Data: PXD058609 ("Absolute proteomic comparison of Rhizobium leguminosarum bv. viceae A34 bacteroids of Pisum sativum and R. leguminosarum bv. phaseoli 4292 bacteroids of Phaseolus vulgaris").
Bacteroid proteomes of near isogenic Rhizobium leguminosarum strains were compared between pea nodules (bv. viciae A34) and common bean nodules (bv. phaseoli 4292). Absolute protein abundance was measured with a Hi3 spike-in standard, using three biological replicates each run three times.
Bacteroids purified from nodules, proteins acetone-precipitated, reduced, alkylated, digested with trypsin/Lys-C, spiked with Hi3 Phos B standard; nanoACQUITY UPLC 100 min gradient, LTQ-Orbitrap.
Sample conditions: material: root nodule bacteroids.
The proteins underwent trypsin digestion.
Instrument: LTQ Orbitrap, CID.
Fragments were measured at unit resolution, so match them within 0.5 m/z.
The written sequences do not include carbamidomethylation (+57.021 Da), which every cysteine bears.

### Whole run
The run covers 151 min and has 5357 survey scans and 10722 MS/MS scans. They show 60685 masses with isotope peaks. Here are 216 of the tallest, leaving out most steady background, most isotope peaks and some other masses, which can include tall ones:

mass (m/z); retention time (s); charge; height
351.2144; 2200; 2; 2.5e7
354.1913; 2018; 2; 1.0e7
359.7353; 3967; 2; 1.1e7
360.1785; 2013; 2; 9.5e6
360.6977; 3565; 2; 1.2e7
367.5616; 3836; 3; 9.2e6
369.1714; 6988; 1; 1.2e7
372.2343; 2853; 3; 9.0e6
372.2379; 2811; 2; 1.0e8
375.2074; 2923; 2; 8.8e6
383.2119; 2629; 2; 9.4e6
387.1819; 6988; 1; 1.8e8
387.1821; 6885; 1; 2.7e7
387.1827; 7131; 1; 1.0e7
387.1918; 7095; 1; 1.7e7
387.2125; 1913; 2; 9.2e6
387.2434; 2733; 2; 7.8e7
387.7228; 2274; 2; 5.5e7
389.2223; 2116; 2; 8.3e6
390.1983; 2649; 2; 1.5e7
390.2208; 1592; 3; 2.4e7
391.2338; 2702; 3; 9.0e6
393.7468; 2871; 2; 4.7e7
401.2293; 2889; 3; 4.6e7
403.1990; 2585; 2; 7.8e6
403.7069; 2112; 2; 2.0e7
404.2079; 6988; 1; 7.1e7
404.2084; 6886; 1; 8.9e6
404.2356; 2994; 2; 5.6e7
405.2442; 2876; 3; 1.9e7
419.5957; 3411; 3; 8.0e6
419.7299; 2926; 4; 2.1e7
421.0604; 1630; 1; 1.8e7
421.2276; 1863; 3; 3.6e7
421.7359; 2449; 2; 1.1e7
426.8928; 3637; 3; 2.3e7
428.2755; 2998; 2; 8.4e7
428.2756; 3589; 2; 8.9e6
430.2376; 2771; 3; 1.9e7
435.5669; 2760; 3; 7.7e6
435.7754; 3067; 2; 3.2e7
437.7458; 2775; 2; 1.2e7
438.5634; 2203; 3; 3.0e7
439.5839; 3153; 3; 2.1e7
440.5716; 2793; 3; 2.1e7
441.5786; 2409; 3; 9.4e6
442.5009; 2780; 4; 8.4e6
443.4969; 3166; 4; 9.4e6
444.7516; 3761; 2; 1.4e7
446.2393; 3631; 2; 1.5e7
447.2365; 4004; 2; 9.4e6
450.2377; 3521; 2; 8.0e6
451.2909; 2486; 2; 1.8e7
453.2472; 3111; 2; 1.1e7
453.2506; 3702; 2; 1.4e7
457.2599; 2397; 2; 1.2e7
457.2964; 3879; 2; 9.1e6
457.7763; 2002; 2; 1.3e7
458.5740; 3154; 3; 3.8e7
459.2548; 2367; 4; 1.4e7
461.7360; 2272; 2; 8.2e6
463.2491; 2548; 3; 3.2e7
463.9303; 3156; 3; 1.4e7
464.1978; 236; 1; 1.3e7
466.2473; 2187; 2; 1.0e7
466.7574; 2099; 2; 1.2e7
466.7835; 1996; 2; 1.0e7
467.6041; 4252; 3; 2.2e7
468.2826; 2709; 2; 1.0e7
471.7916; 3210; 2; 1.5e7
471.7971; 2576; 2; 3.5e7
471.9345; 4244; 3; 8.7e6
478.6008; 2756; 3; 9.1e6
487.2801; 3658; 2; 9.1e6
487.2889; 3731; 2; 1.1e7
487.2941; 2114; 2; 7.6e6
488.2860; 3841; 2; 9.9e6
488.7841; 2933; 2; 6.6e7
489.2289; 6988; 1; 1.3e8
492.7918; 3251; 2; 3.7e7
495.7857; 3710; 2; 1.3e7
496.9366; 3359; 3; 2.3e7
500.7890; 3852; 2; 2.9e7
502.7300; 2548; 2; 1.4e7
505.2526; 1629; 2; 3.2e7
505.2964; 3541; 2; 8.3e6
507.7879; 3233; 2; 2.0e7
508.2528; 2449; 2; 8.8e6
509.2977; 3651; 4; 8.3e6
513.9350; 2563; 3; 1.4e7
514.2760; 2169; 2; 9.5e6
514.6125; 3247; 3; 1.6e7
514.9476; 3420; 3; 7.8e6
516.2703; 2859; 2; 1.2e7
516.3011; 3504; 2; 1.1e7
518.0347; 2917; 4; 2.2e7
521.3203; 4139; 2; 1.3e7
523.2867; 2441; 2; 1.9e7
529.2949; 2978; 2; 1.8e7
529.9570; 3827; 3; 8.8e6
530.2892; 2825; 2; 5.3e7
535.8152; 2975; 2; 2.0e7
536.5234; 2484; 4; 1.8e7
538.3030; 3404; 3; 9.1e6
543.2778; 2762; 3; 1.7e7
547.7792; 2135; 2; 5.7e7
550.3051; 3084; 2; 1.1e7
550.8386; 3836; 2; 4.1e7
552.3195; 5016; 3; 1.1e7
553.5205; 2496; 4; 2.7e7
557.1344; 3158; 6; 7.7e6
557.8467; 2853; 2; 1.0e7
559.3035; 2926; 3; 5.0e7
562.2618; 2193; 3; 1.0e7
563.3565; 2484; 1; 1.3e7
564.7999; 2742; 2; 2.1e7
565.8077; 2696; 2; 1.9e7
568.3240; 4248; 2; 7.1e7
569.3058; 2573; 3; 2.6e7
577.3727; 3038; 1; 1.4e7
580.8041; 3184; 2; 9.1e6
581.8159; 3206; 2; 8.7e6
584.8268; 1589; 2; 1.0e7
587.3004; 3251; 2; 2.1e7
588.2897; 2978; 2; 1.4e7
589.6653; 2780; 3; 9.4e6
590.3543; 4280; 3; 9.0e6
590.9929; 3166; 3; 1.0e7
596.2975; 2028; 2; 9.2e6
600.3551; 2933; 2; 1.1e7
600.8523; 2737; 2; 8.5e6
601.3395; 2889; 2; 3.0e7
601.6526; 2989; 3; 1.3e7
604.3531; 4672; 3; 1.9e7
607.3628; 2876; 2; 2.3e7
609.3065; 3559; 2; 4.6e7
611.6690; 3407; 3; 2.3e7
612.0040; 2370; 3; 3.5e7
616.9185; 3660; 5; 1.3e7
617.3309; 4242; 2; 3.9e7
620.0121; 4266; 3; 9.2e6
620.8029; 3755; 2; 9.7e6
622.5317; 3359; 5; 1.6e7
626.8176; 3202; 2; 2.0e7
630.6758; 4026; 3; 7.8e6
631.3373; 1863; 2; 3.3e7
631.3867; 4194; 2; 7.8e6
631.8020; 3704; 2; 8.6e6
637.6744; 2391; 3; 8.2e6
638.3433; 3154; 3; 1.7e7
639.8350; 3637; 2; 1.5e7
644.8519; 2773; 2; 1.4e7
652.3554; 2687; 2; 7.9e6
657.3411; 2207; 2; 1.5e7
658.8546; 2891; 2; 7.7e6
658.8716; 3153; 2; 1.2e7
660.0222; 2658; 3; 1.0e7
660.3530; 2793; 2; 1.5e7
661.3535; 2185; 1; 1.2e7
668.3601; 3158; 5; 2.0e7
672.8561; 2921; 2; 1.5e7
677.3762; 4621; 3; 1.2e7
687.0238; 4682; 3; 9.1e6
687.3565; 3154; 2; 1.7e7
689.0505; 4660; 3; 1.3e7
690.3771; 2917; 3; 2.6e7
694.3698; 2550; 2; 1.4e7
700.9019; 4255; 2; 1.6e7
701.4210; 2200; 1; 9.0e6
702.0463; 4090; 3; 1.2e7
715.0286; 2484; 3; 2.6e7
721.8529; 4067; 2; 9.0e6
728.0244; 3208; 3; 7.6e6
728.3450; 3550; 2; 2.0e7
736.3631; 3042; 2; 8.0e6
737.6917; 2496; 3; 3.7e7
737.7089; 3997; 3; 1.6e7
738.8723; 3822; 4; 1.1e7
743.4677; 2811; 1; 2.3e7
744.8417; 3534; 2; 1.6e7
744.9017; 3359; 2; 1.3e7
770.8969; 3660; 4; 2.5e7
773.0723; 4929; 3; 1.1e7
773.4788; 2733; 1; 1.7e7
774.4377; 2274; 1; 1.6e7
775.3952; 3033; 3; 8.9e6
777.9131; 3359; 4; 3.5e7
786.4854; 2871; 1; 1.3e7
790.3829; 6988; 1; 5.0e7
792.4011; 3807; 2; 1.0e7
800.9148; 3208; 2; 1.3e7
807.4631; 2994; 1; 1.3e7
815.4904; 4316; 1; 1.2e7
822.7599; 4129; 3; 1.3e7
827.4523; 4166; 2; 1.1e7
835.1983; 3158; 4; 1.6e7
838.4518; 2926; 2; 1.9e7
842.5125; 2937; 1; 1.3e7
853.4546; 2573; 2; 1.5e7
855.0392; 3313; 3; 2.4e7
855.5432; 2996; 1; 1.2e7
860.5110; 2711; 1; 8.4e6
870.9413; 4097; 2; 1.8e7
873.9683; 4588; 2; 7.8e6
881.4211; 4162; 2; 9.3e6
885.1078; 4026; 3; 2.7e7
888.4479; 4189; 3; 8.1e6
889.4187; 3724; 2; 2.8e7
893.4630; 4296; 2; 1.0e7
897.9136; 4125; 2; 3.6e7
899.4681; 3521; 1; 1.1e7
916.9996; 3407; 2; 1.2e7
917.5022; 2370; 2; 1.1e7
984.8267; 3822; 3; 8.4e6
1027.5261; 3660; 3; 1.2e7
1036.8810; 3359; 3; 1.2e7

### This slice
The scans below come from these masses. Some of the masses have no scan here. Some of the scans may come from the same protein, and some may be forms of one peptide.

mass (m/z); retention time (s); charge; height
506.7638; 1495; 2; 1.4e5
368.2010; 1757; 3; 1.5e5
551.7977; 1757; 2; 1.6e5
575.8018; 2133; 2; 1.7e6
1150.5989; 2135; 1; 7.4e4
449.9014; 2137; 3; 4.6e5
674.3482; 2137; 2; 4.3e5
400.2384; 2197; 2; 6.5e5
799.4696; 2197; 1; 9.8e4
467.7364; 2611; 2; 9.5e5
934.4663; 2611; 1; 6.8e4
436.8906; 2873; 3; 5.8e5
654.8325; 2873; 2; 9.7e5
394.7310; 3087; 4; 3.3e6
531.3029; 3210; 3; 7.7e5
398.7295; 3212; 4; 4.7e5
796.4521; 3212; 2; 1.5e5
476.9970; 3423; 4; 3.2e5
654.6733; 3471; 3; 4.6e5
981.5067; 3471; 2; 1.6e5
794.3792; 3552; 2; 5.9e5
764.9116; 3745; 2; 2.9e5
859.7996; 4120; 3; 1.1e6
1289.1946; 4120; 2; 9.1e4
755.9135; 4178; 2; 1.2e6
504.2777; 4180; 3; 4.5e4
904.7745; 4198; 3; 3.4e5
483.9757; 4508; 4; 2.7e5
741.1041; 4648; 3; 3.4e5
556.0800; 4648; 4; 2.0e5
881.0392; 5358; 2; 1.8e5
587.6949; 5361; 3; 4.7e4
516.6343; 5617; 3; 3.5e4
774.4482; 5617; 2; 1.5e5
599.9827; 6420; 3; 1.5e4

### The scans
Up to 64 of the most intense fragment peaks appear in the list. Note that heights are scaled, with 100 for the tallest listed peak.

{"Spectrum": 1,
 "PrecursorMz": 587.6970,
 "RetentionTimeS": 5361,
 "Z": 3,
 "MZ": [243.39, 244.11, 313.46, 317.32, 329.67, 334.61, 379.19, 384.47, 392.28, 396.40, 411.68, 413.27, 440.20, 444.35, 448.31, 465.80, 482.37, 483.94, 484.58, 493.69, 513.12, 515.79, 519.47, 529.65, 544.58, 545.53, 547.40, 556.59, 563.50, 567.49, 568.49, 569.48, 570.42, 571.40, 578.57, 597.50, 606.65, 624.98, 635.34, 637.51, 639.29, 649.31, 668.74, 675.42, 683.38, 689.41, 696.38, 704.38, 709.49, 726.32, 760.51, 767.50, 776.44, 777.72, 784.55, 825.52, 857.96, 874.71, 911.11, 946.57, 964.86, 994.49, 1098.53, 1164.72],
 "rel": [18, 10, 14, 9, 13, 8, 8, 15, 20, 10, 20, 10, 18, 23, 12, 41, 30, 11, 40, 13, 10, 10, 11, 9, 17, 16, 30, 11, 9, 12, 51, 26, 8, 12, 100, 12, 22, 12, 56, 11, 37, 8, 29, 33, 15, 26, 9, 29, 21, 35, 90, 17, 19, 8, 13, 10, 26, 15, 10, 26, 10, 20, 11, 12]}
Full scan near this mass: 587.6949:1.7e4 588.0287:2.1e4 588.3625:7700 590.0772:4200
Peaks accounted for: y7++ (384.47) | b4-H2O+ (396.40) | y9++ (482.37) | y4+ (484.58) | y11++ (568.49) | y5+ (597.50) | y12++ (624.98) | b13++ (639.29) | y6+ (668.74) | b7-H2O+ (709.49) | b12+ (1164.72)
Candidates: {"GQDLVITAPVVALPLVR": "90%"}

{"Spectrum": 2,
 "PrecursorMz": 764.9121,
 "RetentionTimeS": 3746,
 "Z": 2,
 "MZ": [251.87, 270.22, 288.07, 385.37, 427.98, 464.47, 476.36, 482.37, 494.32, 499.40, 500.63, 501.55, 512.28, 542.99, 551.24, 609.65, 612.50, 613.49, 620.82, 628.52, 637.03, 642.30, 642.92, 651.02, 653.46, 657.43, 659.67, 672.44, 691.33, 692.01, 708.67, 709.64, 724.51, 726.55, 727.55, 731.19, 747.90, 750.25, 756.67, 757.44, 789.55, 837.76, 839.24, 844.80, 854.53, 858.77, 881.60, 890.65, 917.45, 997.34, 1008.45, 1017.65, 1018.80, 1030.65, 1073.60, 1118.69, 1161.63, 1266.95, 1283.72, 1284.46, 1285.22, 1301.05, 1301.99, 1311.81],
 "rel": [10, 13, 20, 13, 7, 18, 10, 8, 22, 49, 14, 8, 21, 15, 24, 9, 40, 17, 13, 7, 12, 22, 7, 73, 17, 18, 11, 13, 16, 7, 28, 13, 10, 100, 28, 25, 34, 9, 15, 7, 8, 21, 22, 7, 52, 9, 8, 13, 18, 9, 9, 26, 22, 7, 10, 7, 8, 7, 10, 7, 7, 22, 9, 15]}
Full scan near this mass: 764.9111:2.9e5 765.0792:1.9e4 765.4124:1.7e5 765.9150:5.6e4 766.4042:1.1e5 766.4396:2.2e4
Peaks accounted for: y3+ (385.37) | y7++ (427.98) | y4-NH3+ (482.37) | b5-H2O+ (494.32) | y4+ (499.40) | b5+ (512.28) | y5+ (612.50) | y5+ iso1 (613.49) | b11++ (651.02) | b6-H2O+ (657.43) | y6+ (726.55) | y6+ iso1 (727.55) | y7+ (854.53) | b8+ (917.45) | y8+ (1017.65) | b9+ (1030.65) | y9+ (1118.69) | b11-NH3+ (1283.72)
Candidates: {"[Gln->pyro-Glu]-QLGETYKNINRPL": "99%"}

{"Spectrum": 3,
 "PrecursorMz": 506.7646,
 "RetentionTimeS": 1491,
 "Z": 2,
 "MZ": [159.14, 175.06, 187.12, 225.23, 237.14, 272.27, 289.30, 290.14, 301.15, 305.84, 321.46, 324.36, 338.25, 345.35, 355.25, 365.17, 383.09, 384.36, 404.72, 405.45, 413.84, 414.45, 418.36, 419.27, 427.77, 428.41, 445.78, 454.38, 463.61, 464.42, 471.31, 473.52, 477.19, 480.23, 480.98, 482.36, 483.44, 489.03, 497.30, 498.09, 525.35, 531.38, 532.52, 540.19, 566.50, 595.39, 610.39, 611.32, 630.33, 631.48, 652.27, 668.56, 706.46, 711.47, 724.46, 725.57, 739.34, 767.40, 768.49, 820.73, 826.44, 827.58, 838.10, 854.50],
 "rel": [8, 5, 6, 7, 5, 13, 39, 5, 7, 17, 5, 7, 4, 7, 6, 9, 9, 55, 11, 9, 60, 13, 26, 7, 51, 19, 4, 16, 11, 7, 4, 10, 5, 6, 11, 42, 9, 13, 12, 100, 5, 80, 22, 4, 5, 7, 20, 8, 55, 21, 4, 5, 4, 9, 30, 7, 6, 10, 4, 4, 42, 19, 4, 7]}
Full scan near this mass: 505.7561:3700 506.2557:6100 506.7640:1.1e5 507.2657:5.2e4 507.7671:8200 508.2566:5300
Peaks accounted for: b2+ (159.14) | y2-NH3+ (272.27) | y2+ (289.30) | a4+ (355.25) | b4-H2O+ (365.17) | y6++ (384.36) | y3+ (418.36) | y3+ iso1 (419.27) | y7++ (427.77) | a5+ or y8-H2O++ (454.38) | y8++ (463.61) | b5+ (482.36) | b5+ iso1 (483.44) | precursor-H2O++ (498.09) | y4+ (531.38) | y4+ iso1 (532.52) | b6+ (595.39) | y5+ (630.33) | y5+ iso1 (631.48) | b7-H2O+ (706.46) | b7+ (724.46) | b7+ iso1 (725.57) | y6+ (767.40) | y6+ iso1 (768.49) | y7+ (854.50)
Candidates: {"SASHVIENR": "99%"}

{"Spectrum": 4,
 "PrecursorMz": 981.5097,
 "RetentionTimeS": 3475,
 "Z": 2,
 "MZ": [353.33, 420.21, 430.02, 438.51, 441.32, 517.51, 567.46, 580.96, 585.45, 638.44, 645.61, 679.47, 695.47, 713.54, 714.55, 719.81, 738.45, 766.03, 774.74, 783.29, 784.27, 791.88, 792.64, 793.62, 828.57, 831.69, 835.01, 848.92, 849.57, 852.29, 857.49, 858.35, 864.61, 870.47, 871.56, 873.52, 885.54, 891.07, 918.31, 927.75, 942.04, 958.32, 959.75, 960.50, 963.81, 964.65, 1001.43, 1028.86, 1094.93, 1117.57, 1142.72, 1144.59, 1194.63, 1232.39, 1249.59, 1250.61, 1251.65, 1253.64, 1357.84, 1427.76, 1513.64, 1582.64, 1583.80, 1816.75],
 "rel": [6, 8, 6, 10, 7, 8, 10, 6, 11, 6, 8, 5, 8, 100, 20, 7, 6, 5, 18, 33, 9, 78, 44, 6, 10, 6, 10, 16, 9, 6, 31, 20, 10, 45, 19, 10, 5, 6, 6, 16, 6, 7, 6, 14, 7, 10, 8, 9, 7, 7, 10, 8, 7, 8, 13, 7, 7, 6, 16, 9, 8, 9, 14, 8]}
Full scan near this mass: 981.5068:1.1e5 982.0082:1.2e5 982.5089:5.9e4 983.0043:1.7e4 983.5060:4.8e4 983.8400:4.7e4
Peaks accounted for: y4+ (517.51) | y12++ (679.47) | y6-H2O+ (695.47) | y6+ (713.54) | y6+ iso1 (714.55) | y14++ (791.88) | y7+ (828.57) | y15++ (857.49) | y8+ (927.75) | y9+ (1028.86) | b10-NH3+ (1117.57) | y10+ (1142.72) | b11+ (1249.59) | b11+ iso1 (1250.61) | y12+ (1357.84) | b13-H2O+ (1427.76)
Candidates: {"TFMPQSQNTVDPVKLEK": "99%"}

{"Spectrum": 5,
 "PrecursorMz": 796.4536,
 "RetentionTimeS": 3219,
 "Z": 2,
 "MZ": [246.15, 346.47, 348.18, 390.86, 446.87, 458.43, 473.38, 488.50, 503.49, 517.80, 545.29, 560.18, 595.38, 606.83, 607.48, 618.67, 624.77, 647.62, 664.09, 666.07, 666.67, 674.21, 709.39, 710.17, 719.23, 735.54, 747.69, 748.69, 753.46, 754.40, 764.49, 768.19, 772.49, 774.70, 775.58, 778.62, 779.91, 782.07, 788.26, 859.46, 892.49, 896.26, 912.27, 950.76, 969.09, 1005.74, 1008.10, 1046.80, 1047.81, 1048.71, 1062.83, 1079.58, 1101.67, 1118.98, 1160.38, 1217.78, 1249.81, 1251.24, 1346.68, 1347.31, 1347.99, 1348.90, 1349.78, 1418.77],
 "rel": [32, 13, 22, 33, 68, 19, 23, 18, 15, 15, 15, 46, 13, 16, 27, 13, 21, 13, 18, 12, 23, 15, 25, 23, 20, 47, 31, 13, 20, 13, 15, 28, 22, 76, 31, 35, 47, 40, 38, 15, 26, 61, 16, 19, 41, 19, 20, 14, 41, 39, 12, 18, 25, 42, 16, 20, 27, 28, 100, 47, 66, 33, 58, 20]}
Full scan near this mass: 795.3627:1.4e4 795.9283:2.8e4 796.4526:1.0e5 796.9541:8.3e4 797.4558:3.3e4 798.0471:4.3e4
Peaks accounted for: y2+ (246.15) | b8++ (446.87) | b9++ (503.49) | b5+ (545.29) | y10++ or b10++ (560.18) | b12++ (674.21) | b8+ (892.49) | y8+ (950.76) | b9+ (1005.74) | y9+ (1047.81) | b10-NH3+ or y10-NH3+ (1101.67) | y10+ (1118.98) | b11+ (1217.78) | b12+ (1346.68) | y12+ (1348.90)
Candidates: {"SRETAPHILIVEAR": "99%"}

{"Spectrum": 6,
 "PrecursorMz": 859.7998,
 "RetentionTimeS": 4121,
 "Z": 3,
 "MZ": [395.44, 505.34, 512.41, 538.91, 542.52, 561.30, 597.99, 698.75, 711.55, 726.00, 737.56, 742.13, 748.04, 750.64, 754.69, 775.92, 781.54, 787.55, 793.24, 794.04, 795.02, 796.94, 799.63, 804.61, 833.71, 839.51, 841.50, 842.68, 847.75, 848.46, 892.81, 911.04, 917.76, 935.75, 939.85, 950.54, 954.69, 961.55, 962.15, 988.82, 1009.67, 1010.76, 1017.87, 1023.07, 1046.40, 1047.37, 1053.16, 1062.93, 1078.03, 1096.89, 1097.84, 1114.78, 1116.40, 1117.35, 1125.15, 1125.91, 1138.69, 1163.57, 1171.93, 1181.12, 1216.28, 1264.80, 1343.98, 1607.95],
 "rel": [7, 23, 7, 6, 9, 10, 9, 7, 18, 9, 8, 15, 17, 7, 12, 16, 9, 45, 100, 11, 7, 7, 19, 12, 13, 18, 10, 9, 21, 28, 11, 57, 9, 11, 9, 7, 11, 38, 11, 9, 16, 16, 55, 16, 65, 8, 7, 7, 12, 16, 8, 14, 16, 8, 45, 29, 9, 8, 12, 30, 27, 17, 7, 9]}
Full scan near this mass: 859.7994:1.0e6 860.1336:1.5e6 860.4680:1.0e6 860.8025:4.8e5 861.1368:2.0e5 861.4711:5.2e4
Peaks accounted for: y9++ (505.34) | b11++ (542.52) | b14-H2O++ (711.55) | y13++ (748.04) | y21+++ (750.64) | b15-H2O++ (775.92) | y22+++ (793.24) | y7+ (799.63) | y14++ (804.61) | b16++ (833.71) | y9+ (1009.67) | y18++ (1017.87) | y19++ (1046.40) | y20++ (1096.89) | b21-H2O++ (1114.78) | y21++ (1125.15) | y10+ (1138.69) | b23++ (1216.28) | y14+ (1607.95)
Candidates: {"SIQGTGITPDIKVEEPLPQELQGK": "90%"}

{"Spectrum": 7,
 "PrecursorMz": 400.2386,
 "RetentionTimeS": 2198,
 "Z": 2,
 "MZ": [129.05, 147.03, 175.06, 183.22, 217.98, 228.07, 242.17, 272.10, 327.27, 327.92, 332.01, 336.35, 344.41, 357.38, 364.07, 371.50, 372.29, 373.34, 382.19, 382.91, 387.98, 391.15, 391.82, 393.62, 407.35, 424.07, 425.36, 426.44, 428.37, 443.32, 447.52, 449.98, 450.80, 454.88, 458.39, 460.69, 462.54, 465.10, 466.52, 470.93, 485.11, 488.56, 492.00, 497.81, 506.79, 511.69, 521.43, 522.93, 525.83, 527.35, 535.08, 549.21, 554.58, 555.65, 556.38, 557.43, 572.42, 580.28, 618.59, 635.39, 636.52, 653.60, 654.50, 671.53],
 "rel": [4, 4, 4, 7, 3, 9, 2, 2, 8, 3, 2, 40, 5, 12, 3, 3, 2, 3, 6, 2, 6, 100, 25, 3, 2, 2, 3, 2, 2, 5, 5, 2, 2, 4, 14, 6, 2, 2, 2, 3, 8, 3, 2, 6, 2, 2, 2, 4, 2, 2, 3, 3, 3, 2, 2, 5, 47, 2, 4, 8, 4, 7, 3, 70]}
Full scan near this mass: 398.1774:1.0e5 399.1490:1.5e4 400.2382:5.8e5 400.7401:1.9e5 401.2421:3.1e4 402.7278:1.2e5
Peaks accounted for: b3+ (228.07) | y6-H2O++ (327.27) | y6++ (336.35) | y3+ (357.38) | precursor-H2O++ (391.15) | b5-H2O+ (425.36) | b5+ (443.32) | y4+ (458.39) | y5+ (572.42) | b7-H2O+ (635.39) | y6+ (671.53)
Candidates: {"GAVNTPIK": "99%"}

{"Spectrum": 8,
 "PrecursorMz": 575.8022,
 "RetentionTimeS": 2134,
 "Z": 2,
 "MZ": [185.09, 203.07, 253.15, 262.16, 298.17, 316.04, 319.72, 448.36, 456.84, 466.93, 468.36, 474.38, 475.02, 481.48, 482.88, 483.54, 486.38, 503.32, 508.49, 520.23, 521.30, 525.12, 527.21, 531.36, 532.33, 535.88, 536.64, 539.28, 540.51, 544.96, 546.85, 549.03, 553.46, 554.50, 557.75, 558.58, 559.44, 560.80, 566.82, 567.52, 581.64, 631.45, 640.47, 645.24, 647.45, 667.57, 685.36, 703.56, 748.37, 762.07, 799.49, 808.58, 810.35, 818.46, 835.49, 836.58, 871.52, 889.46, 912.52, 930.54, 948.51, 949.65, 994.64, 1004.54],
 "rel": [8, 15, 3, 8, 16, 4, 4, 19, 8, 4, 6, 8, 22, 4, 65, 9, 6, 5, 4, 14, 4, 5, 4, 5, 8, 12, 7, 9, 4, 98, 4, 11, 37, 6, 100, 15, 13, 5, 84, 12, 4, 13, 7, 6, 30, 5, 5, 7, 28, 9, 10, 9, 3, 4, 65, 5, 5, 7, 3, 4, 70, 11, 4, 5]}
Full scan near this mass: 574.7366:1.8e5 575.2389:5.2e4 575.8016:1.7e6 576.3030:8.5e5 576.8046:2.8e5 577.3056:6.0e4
Peaks accounted for: b2-H2O+ (185.09) | b2+ (203.07) | y2+ (262.16) | b3-H2O+ (298.17) | y4+ (448.36) | y9++ (475.02) | b5-H2O+ (486.38) | precursor-H2O++ (566.82) | y6+ (647.45) | b7-H2O+ (685.36) | b7+ (703.56) | y7+ (748.37) | y8-NH3+ (818.46) | y8+ (835.49) | y8+ iso1 (836.58) | b9-H2O+ (871.52) | b9+ (889.46) | y9-H2O+ (930.54) | y9+ (948.51) | y9+ iso1 (949.65) | b10+ (1004.54)
Candidates: {"TTLSTAQSVDK": "99%"}

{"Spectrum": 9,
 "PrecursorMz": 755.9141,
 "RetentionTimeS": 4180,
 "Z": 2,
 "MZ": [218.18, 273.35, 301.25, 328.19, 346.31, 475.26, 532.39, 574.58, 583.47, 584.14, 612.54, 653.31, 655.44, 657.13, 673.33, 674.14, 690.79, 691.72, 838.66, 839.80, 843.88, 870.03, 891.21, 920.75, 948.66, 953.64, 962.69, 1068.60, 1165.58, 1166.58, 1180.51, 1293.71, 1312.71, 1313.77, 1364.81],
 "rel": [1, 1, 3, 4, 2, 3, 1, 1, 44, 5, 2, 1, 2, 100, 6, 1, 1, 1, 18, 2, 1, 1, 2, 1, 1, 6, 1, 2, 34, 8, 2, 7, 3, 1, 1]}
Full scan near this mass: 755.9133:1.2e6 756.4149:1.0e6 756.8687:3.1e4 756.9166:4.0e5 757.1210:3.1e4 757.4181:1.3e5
Peaks accounted for: y2+ (218.18) | b3-H2O+ (328.19) | y11++ (583.47) | y6+ (612.54) | y12++ (657.13) | b6+ (673.33) | b6+ iso1 (674.14) | y8+ (838.66) | y8+ iso1 (839.80) | y9+ (953.64) | y10+ (1068.60) | y11+ (1165.58) | y11+ iso1 (1166.58) | b12+ (1293.71) | y12+ (1312.71) | y12+ iso1 (1313.77) | b13+ (1364.81)
Candidates: {"VVFPDDPEPIAIAK": "99%"}

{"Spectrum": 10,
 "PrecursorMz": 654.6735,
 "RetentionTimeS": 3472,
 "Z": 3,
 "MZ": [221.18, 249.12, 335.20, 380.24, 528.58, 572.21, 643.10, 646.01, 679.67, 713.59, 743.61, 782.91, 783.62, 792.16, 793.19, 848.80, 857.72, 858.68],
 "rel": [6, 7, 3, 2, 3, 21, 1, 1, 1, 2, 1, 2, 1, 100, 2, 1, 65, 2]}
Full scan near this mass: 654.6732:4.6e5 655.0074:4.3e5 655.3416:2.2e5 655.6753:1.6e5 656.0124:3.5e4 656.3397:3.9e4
Peaks accounted for: a2+ (221.18) | b2+ (249.12) | y14+++ (528.58) | y10++ or y15+++ (572.21) | y14++ (792.16) | y15++ (857.72)
Candidates: {"TFMPQSQNTVDPVKLEK": "90%"}

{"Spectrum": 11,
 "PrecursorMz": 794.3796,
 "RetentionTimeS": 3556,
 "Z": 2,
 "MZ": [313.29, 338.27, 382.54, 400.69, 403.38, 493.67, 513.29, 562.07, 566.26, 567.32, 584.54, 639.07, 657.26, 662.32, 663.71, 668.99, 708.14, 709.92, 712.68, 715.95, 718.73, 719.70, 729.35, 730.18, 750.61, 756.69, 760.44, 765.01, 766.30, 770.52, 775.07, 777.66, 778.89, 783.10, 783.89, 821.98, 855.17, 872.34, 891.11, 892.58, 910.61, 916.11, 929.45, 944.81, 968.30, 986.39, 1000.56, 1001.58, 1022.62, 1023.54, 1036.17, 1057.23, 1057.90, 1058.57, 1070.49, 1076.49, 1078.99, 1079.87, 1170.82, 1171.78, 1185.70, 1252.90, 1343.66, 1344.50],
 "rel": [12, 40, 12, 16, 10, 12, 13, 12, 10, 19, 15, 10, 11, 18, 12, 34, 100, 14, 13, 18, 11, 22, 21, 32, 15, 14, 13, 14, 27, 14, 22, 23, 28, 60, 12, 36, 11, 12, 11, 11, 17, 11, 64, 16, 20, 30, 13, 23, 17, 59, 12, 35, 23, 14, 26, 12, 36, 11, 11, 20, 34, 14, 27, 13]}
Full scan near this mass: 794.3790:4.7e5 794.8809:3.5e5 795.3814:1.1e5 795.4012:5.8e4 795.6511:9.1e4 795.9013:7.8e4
Peaks accounted for: y3+ or b4+ (403.38) | b5-H2O+ (513.29) | y4+ (566.26) | y5+ (729.35) | b8-H2O+ (770.52) | y7+ (929.45) | y8+ (1000.56) | b10+ (1022.62) | y9+ (1057.23) | y10+ (1185.70) | y12+ (1343.66) | y12+ iso1 (1344.50)
Candidates: {"MISAQGAEAYYEVR": "99%"}

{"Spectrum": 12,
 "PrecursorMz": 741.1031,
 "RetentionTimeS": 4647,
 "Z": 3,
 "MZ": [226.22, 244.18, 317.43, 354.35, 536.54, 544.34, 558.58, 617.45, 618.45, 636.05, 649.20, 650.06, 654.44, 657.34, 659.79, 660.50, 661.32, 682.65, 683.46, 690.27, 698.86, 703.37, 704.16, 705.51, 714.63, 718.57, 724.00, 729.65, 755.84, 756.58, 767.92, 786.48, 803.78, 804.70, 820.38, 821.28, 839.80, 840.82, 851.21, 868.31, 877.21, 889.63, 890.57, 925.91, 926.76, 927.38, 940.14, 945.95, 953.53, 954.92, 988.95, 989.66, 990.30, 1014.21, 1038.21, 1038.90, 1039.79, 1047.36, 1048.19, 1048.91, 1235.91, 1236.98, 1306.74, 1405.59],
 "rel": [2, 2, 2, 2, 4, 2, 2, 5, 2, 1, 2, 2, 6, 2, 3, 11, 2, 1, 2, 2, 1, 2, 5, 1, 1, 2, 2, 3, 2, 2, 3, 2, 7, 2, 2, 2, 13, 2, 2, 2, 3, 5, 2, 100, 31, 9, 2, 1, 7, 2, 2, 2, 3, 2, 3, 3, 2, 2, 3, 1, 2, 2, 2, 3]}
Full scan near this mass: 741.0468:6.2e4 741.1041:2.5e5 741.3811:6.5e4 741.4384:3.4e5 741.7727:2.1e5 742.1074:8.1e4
Peaks accounted for: b3-H2O+ (226.22) | b3+ (244.18) | b4-H2O+ (354.35) | y12++ (649.20) | y18+++ (660.50) | b16++ (839.80) | y16++ (877.21) | y17++ (925.91) | b18++ (953.53) | b19++ (988.95)
Candidates: {"GADKPIELTIVRDVVAVQAVK": "99%"}

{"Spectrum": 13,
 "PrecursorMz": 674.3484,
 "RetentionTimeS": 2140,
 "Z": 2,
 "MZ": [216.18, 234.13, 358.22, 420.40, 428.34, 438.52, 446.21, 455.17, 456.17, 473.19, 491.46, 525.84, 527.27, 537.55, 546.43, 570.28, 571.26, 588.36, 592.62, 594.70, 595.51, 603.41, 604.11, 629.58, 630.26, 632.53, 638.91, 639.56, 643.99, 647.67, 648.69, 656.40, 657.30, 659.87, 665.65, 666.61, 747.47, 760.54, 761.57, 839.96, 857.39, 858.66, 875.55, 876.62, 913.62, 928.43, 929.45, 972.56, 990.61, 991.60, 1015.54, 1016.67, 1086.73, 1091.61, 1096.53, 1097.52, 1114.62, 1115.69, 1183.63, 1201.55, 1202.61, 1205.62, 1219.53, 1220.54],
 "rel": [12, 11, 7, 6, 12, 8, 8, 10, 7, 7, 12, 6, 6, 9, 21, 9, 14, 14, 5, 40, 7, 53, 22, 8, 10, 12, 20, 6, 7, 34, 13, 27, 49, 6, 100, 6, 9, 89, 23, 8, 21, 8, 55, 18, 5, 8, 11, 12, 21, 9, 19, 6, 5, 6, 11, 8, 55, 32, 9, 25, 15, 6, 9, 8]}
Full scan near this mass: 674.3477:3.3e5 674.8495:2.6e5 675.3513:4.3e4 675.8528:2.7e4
Peaks accounted for: y2-H2O+ (216.18) | y2+ (234.13) | b4+ (358.22) | y4+ (420.40) | y8++ (438.52) | b5-H2O+ (455.17) | b5+ (473.19) | y5+ (491.46) | y10++ (546.43) | b6-H2O+ (570.28) | b6-NH3+ (571.26) | b6+ (588.36) | y11++ (603.41) | y12++ (638.91) | y6+ (647.67) | y6+ iso1 (648.69) | precursor-H2O++ (665.65) | y7+ (760.54) | y7+ iso1 (761.57) | b8+ (857.39) | y8-NH3+ (858.66) | y8+ (875.55) | y8+ iso1 (876.62) | b9+ (928.43) | y9-H2O+ (972.56) | y9+ (990.61) | y9+ iso1 (991.60) | b10+ (1015.54) | b10+ iso1 (1016.67) | y10+ (1091.61) | b11-H2O+ (1096.53) | b11-H2O+ iso1 (1097.52) | b11+ (1114.62) | b11+ iso1 (1115.69) | b12-H2O+ (1183.63) | b12+ (1201.55) | b12+ iso1 (1202.61) | y11+ (1205.62)
Candidates: {"AANTDDIRASVSK": "99%"}

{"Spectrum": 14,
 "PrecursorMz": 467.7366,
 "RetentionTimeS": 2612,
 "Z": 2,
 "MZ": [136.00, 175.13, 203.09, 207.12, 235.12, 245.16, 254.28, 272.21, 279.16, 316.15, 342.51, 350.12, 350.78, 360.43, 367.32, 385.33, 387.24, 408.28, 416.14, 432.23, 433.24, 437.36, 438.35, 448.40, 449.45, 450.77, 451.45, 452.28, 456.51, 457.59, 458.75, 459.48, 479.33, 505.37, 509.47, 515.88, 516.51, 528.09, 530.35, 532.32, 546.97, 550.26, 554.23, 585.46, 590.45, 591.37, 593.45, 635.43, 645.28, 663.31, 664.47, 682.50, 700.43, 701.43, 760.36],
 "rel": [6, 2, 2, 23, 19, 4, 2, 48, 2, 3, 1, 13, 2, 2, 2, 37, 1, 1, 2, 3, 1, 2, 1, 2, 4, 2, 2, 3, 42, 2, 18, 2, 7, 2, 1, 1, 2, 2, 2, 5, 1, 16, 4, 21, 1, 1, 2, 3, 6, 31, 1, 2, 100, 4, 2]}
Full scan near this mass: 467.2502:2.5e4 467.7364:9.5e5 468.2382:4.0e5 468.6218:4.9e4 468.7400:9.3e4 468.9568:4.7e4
Peaks accounted for: imm. Y (136.00) | a2+ (207.12) | b2+ (235.12) | y2+ (272.21) | b3+ (350.12) | y3+ (385.33) | y7++ (432.23) | y4+ (456.51) | y4+ iso1 (457.59) | precursor-H2O++ (458.75) | b4+ (479.33) | b5-H2O+ (532.32) | b5+ (550.26) | y5+ (585.46) | a6+ (635.43) | b6-H2O+ (645.28) | b6+ (663.31) | b6+ iso1 (664.47) | y6-H2O+ (682.50) | y6+ (700.43) | y6+ iso1 (701.43)
Candidates: {"AYDEALPR": "99%"}

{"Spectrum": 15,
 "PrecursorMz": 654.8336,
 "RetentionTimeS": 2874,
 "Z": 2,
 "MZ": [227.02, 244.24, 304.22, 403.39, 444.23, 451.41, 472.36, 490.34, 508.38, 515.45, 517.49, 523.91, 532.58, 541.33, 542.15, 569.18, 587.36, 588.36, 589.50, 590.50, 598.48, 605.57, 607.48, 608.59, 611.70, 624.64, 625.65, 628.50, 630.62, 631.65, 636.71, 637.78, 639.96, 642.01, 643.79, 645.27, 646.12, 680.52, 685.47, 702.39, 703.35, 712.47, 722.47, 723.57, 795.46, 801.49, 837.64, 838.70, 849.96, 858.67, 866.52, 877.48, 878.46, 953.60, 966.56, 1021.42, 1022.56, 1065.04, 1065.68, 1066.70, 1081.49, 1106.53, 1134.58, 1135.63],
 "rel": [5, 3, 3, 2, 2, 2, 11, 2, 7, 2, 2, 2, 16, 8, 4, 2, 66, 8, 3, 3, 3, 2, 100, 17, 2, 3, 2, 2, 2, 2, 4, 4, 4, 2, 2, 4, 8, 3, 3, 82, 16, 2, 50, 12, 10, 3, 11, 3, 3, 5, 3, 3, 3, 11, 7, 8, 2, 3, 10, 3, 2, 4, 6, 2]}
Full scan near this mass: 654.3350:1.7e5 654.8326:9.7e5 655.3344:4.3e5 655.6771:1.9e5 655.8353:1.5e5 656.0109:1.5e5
Peaks accounted for: b2+ (244.24) | y3+ (451.41) | b4+ (472.36) | y4-H2O+ (490.34) | y4+ (508.38) | b5+ (587.36) | b5+ iso1 (588.36) | y5-NH3+ (590.50) | y5+ (607.48) | y5+ iso1 (608.59) | precursor-H2O++ (646.12) | b6+ (702.39) | b6+ iso1 (703.35) | y6+ (722.47) | y6+ iso1 (723.57) | b7+ (801.49) | y7+ (837.64) | y7+ iso1 (838.70) | y8+ (966.56) | b9+ (1021.42) | b9+ iso1 (1022.56) | y9+ (1065.68) | y9+ iso1 (1066.70) | b10+ (1134.58) | b10+ iso1 (1135.63)
Candidates: {"SRVEDDVGYLR": "99%"}

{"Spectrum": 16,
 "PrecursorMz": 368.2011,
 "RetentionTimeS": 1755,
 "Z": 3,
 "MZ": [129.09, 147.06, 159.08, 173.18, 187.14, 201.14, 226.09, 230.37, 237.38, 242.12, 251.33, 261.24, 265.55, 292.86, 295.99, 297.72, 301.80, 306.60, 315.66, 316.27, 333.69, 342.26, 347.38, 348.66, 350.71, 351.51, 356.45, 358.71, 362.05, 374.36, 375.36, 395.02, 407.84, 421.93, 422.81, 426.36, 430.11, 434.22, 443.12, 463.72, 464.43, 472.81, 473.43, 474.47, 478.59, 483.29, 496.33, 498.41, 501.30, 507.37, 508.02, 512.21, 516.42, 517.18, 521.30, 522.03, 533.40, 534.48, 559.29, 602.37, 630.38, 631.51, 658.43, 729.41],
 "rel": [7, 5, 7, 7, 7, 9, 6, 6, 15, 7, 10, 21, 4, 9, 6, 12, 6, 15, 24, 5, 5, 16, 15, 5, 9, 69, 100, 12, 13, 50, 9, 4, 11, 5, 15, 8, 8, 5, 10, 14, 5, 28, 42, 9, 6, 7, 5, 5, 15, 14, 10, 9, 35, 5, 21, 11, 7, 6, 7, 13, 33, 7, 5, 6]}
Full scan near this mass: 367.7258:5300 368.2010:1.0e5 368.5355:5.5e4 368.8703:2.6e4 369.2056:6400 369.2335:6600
Peaks accounted for: b2+ (159.08) | y4++ (237.38) | b5++ (251.33) | y2+ (261.24) | y5-H2O++ (292.86) | y5++ (301.80) | b6++ or y8+++ (315.66) | b7-H2O++ or y3-H2O+ (356.45) | y3+ (374.36) | y3+ iso1 (375.36) | y7++ (395.02) | b8++ (421.93) | y8++ (472.81) | y4+ (473.43) | y4+ iso1 (474.47) | b5-H2O+ (483.29) | b5+ (501.30) | y9-H2O++ (507.37) | y9++ (516.42) | y5+ (602.37) | b6+ (630.38) | b6+ iso1 (631.51) | b7+ (729.41)
Candidates: {"ASRGEEVLNK": "99%"}

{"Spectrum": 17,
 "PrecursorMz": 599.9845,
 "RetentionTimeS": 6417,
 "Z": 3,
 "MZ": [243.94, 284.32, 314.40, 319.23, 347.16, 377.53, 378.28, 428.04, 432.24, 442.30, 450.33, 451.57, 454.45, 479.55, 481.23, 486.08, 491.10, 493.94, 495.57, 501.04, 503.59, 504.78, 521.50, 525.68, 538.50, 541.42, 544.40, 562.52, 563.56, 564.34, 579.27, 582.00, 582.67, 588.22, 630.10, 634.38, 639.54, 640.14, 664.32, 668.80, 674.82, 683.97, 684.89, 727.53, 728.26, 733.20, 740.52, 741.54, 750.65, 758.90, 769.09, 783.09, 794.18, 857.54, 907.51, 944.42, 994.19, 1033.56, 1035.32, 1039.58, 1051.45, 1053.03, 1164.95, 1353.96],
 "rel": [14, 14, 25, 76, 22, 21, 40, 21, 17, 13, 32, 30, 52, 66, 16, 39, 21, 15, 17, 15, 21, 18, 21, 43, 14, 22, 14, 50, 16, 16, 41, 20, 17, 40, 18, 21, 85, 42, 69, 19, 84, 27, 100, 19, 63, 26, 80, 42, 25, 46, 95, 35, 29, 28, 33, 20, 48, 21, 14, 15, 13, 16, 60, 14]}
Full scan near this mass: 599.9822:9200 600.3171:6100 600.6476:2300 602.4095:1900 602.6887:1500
Peaks accounted for: y3+ (319.23) | y4-H2O+ (432.24) | y4+ (450.33) | b8++ (454.45) | y10-H2O++ (493.94) | y5+ (521.50) | y6+ (634.38) | b12++ (639.54) | b13++ (674.82) | b14++ (740.52) | b15++ (769.09) | b8+ (907.51) | b10-H2O+ (1033.56) | b10+ (1051.45)
Candidates: {"MATTFELLSGLLAMGSR": "90%"}

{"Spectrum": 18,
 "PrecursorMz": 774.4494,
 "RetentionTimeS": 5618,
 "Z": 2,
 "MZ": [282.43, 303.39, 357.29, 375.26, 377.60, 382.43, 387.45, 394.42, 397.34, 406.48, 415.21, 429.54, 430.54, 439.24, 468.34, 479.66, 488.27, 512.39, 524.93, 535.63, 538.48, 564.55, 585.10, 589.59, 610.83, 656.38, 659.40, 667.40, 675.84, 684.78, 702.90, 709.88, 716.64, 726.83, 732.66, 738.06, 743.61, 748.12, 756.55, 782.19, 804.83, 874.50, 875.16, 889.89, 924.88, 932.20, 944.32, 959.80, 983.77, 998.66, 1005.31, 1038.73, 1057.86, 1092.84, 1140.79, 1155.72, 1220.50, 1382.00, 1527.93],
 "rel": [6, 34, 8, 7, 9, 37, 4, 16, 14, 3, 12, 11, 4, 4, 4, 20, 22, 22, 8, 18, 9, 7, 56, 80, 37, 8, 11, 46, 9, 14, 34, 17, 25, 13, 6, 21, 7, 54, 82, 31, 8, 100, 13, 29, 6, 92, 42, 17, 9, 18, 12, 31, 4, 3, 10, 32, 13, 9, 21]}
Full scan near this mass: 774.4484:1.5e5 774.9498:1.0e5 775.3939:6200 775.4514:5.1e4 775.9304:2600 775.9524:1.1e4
Peaks accounted for: y3-H2O+ (357.29) | y3+ (375.26) | y7++ (387.45) | b4-NH3+ (439.24) | y4+ (488.27) | y5+ (589.59) | y11++ (610.83) | b6-H2O+ (656.38) | y12++ (667.40) | y6+ (702.90) | y8+ (874.50) | b9+ (959.80) | y10+ (1092.84)
Candidates: {"TLLQSMTALTLLSR": "99%"}

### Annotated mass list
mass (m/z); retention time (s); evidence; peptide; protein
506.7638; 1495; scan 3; SASHVIENR; Universal stress protein (A0A179B9C0)
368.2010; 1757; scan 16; ASRGEEVLNK; Peptidase M29 (A0A179BFF3)
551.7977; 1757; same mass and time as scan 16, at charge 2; ASRGEEVLNK; Peptidase M29 (A0A179BFF3)
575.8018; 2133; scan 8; TTLSTAQSVDK; Universal stress protein (A0A179B9C0)
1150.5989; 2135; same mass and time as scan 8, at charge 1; TTLSTAQSVDK; Universal stress protein (A0A179B9C0)
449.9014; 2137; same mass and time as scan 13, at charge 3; AANTDDIRASVSK; DUF883 family protein (A0A2Z4YE55)
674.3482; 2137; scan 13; AANTDDIRASVSK; DUF883 family protein (A0A2Z4YE55)
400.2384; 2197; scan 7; GAVNTPIK; ctpA
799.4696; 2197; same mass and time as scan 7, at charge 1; GAVNTPIK; ctpA
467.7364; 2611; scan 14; AYDEALPR; DUF883 family protein (A0A2Z4YE55)
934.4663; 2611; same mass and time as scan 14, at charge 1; AYDEALPR; DUF883 family protein (A0A2Z4YE55)
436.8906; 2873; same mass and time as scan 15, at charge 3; SRVEDDVGYLR; ctpA
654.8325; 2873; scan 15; SRVEDDVGYLR; ctpA
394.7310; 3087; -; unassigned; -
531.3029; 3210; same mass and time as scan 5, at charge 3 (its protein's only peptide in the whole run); SRETAPHILIVEAR; ribH (rests on one peptide)
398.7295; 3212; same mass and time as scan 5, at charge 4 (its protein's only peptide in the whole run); SRETAPHILIVEAR; ribH (rests on one peptide)
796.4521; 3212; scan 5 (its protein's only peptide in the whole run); SRETAPHILIVEAR; ribH (rests on one peptide)
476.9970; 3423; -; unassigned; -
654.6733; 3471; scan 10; TFMPQSQNTVDPVKLEK; Peptidase M29 (A0A179BFF3)
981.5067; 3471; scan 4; TFMPQSQNTVDPVKLEK; Peptidase M29 (A0A179BFF3)
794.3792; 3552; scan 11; MISAQGAEAYYEVR; DUF883 family protein (A0A2Z4YE55)
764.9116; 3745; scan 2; [Gln->pyro-Glu]-QLGETYKNINRPL; DUF1311 domain-containing protein (A0A4Q8XXG4)
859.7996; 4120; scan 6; SIQGTGITPDIKVEEPLPQELQGK; ctpA
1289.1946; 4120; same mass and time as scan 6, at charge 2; SIQGTGITPDIKVEEPLPQELQGK; ctpA
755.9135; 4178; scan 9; VVFPDDPEPIAIAK; Peptidase M29 (A0A179BFF3)
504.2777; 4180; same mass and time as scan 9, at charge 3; VVFPDDPEPIAIAK; Peptidase M29 (A0A179BFF3)
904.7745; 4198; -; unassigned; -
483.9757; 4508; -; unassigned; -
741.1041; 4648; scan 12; GADKPIELTIVRDVVAVQAVK; ctpA
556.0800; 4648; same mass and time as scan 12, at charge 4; GADKPIELTIVRDVVAVQAVK; ctpA
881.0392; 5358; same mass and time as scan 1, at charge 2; GQDLVITAPVVALPLVR; Peptidase M29 (A0A179BFF3)
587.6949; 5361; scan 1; GQDLVITAPVVALPLVR; Peptidase M29 (A0A179BFF3)
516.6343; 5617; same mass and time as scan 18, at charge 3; TLLQSMTALTLLSR; Universal stress protein (A0A179B9C0)
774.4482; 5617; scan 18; TLLQSMTALTLLSR; Universal stress protein (A0A179B9C0)
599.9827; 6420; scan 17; MATTFELLSGLLAMGSR; DUF1311 domain-containing protein (A0A4Q8XXG4)

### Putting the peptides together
- Scans 1, 4, 9, 10 and 16: 4 peptides of Peptidase M29 (A4U53_30925, A0A179BFF3). These scans cover residues 2-18, 33-49, 163-176 and 302-311 of its 417 residues.
- Scans 2 and 17: 2 peptides of DUF1311 domain-containing protein (ELI03_07505, A0A4Q8XXG4). These scans cover residues 55-71 and 105-117 of its 117 residues.
- Scans 3, 8 and 18: 3 peptides of Universal stress protein (A4U53_09510, A0A179B9C0). These scans cover residues 218-237 and 267-280 of its 280 residues.
- Scans 6, 7, 12 and 15: 4 peptides of C-terminal processing peptidase family protein (ctpA, A0A2K9Z9R8). These scans cover residues 156-163, 170-201 and 351-374 of its 440 residues.
- Scans 11, 13 and 14: 3 peptides of DUF883 family protein (DLJ82_2073, A0A2Z4YE55). These scans cover residues 2-14, 29-42 and 48-55 of its 112 residues.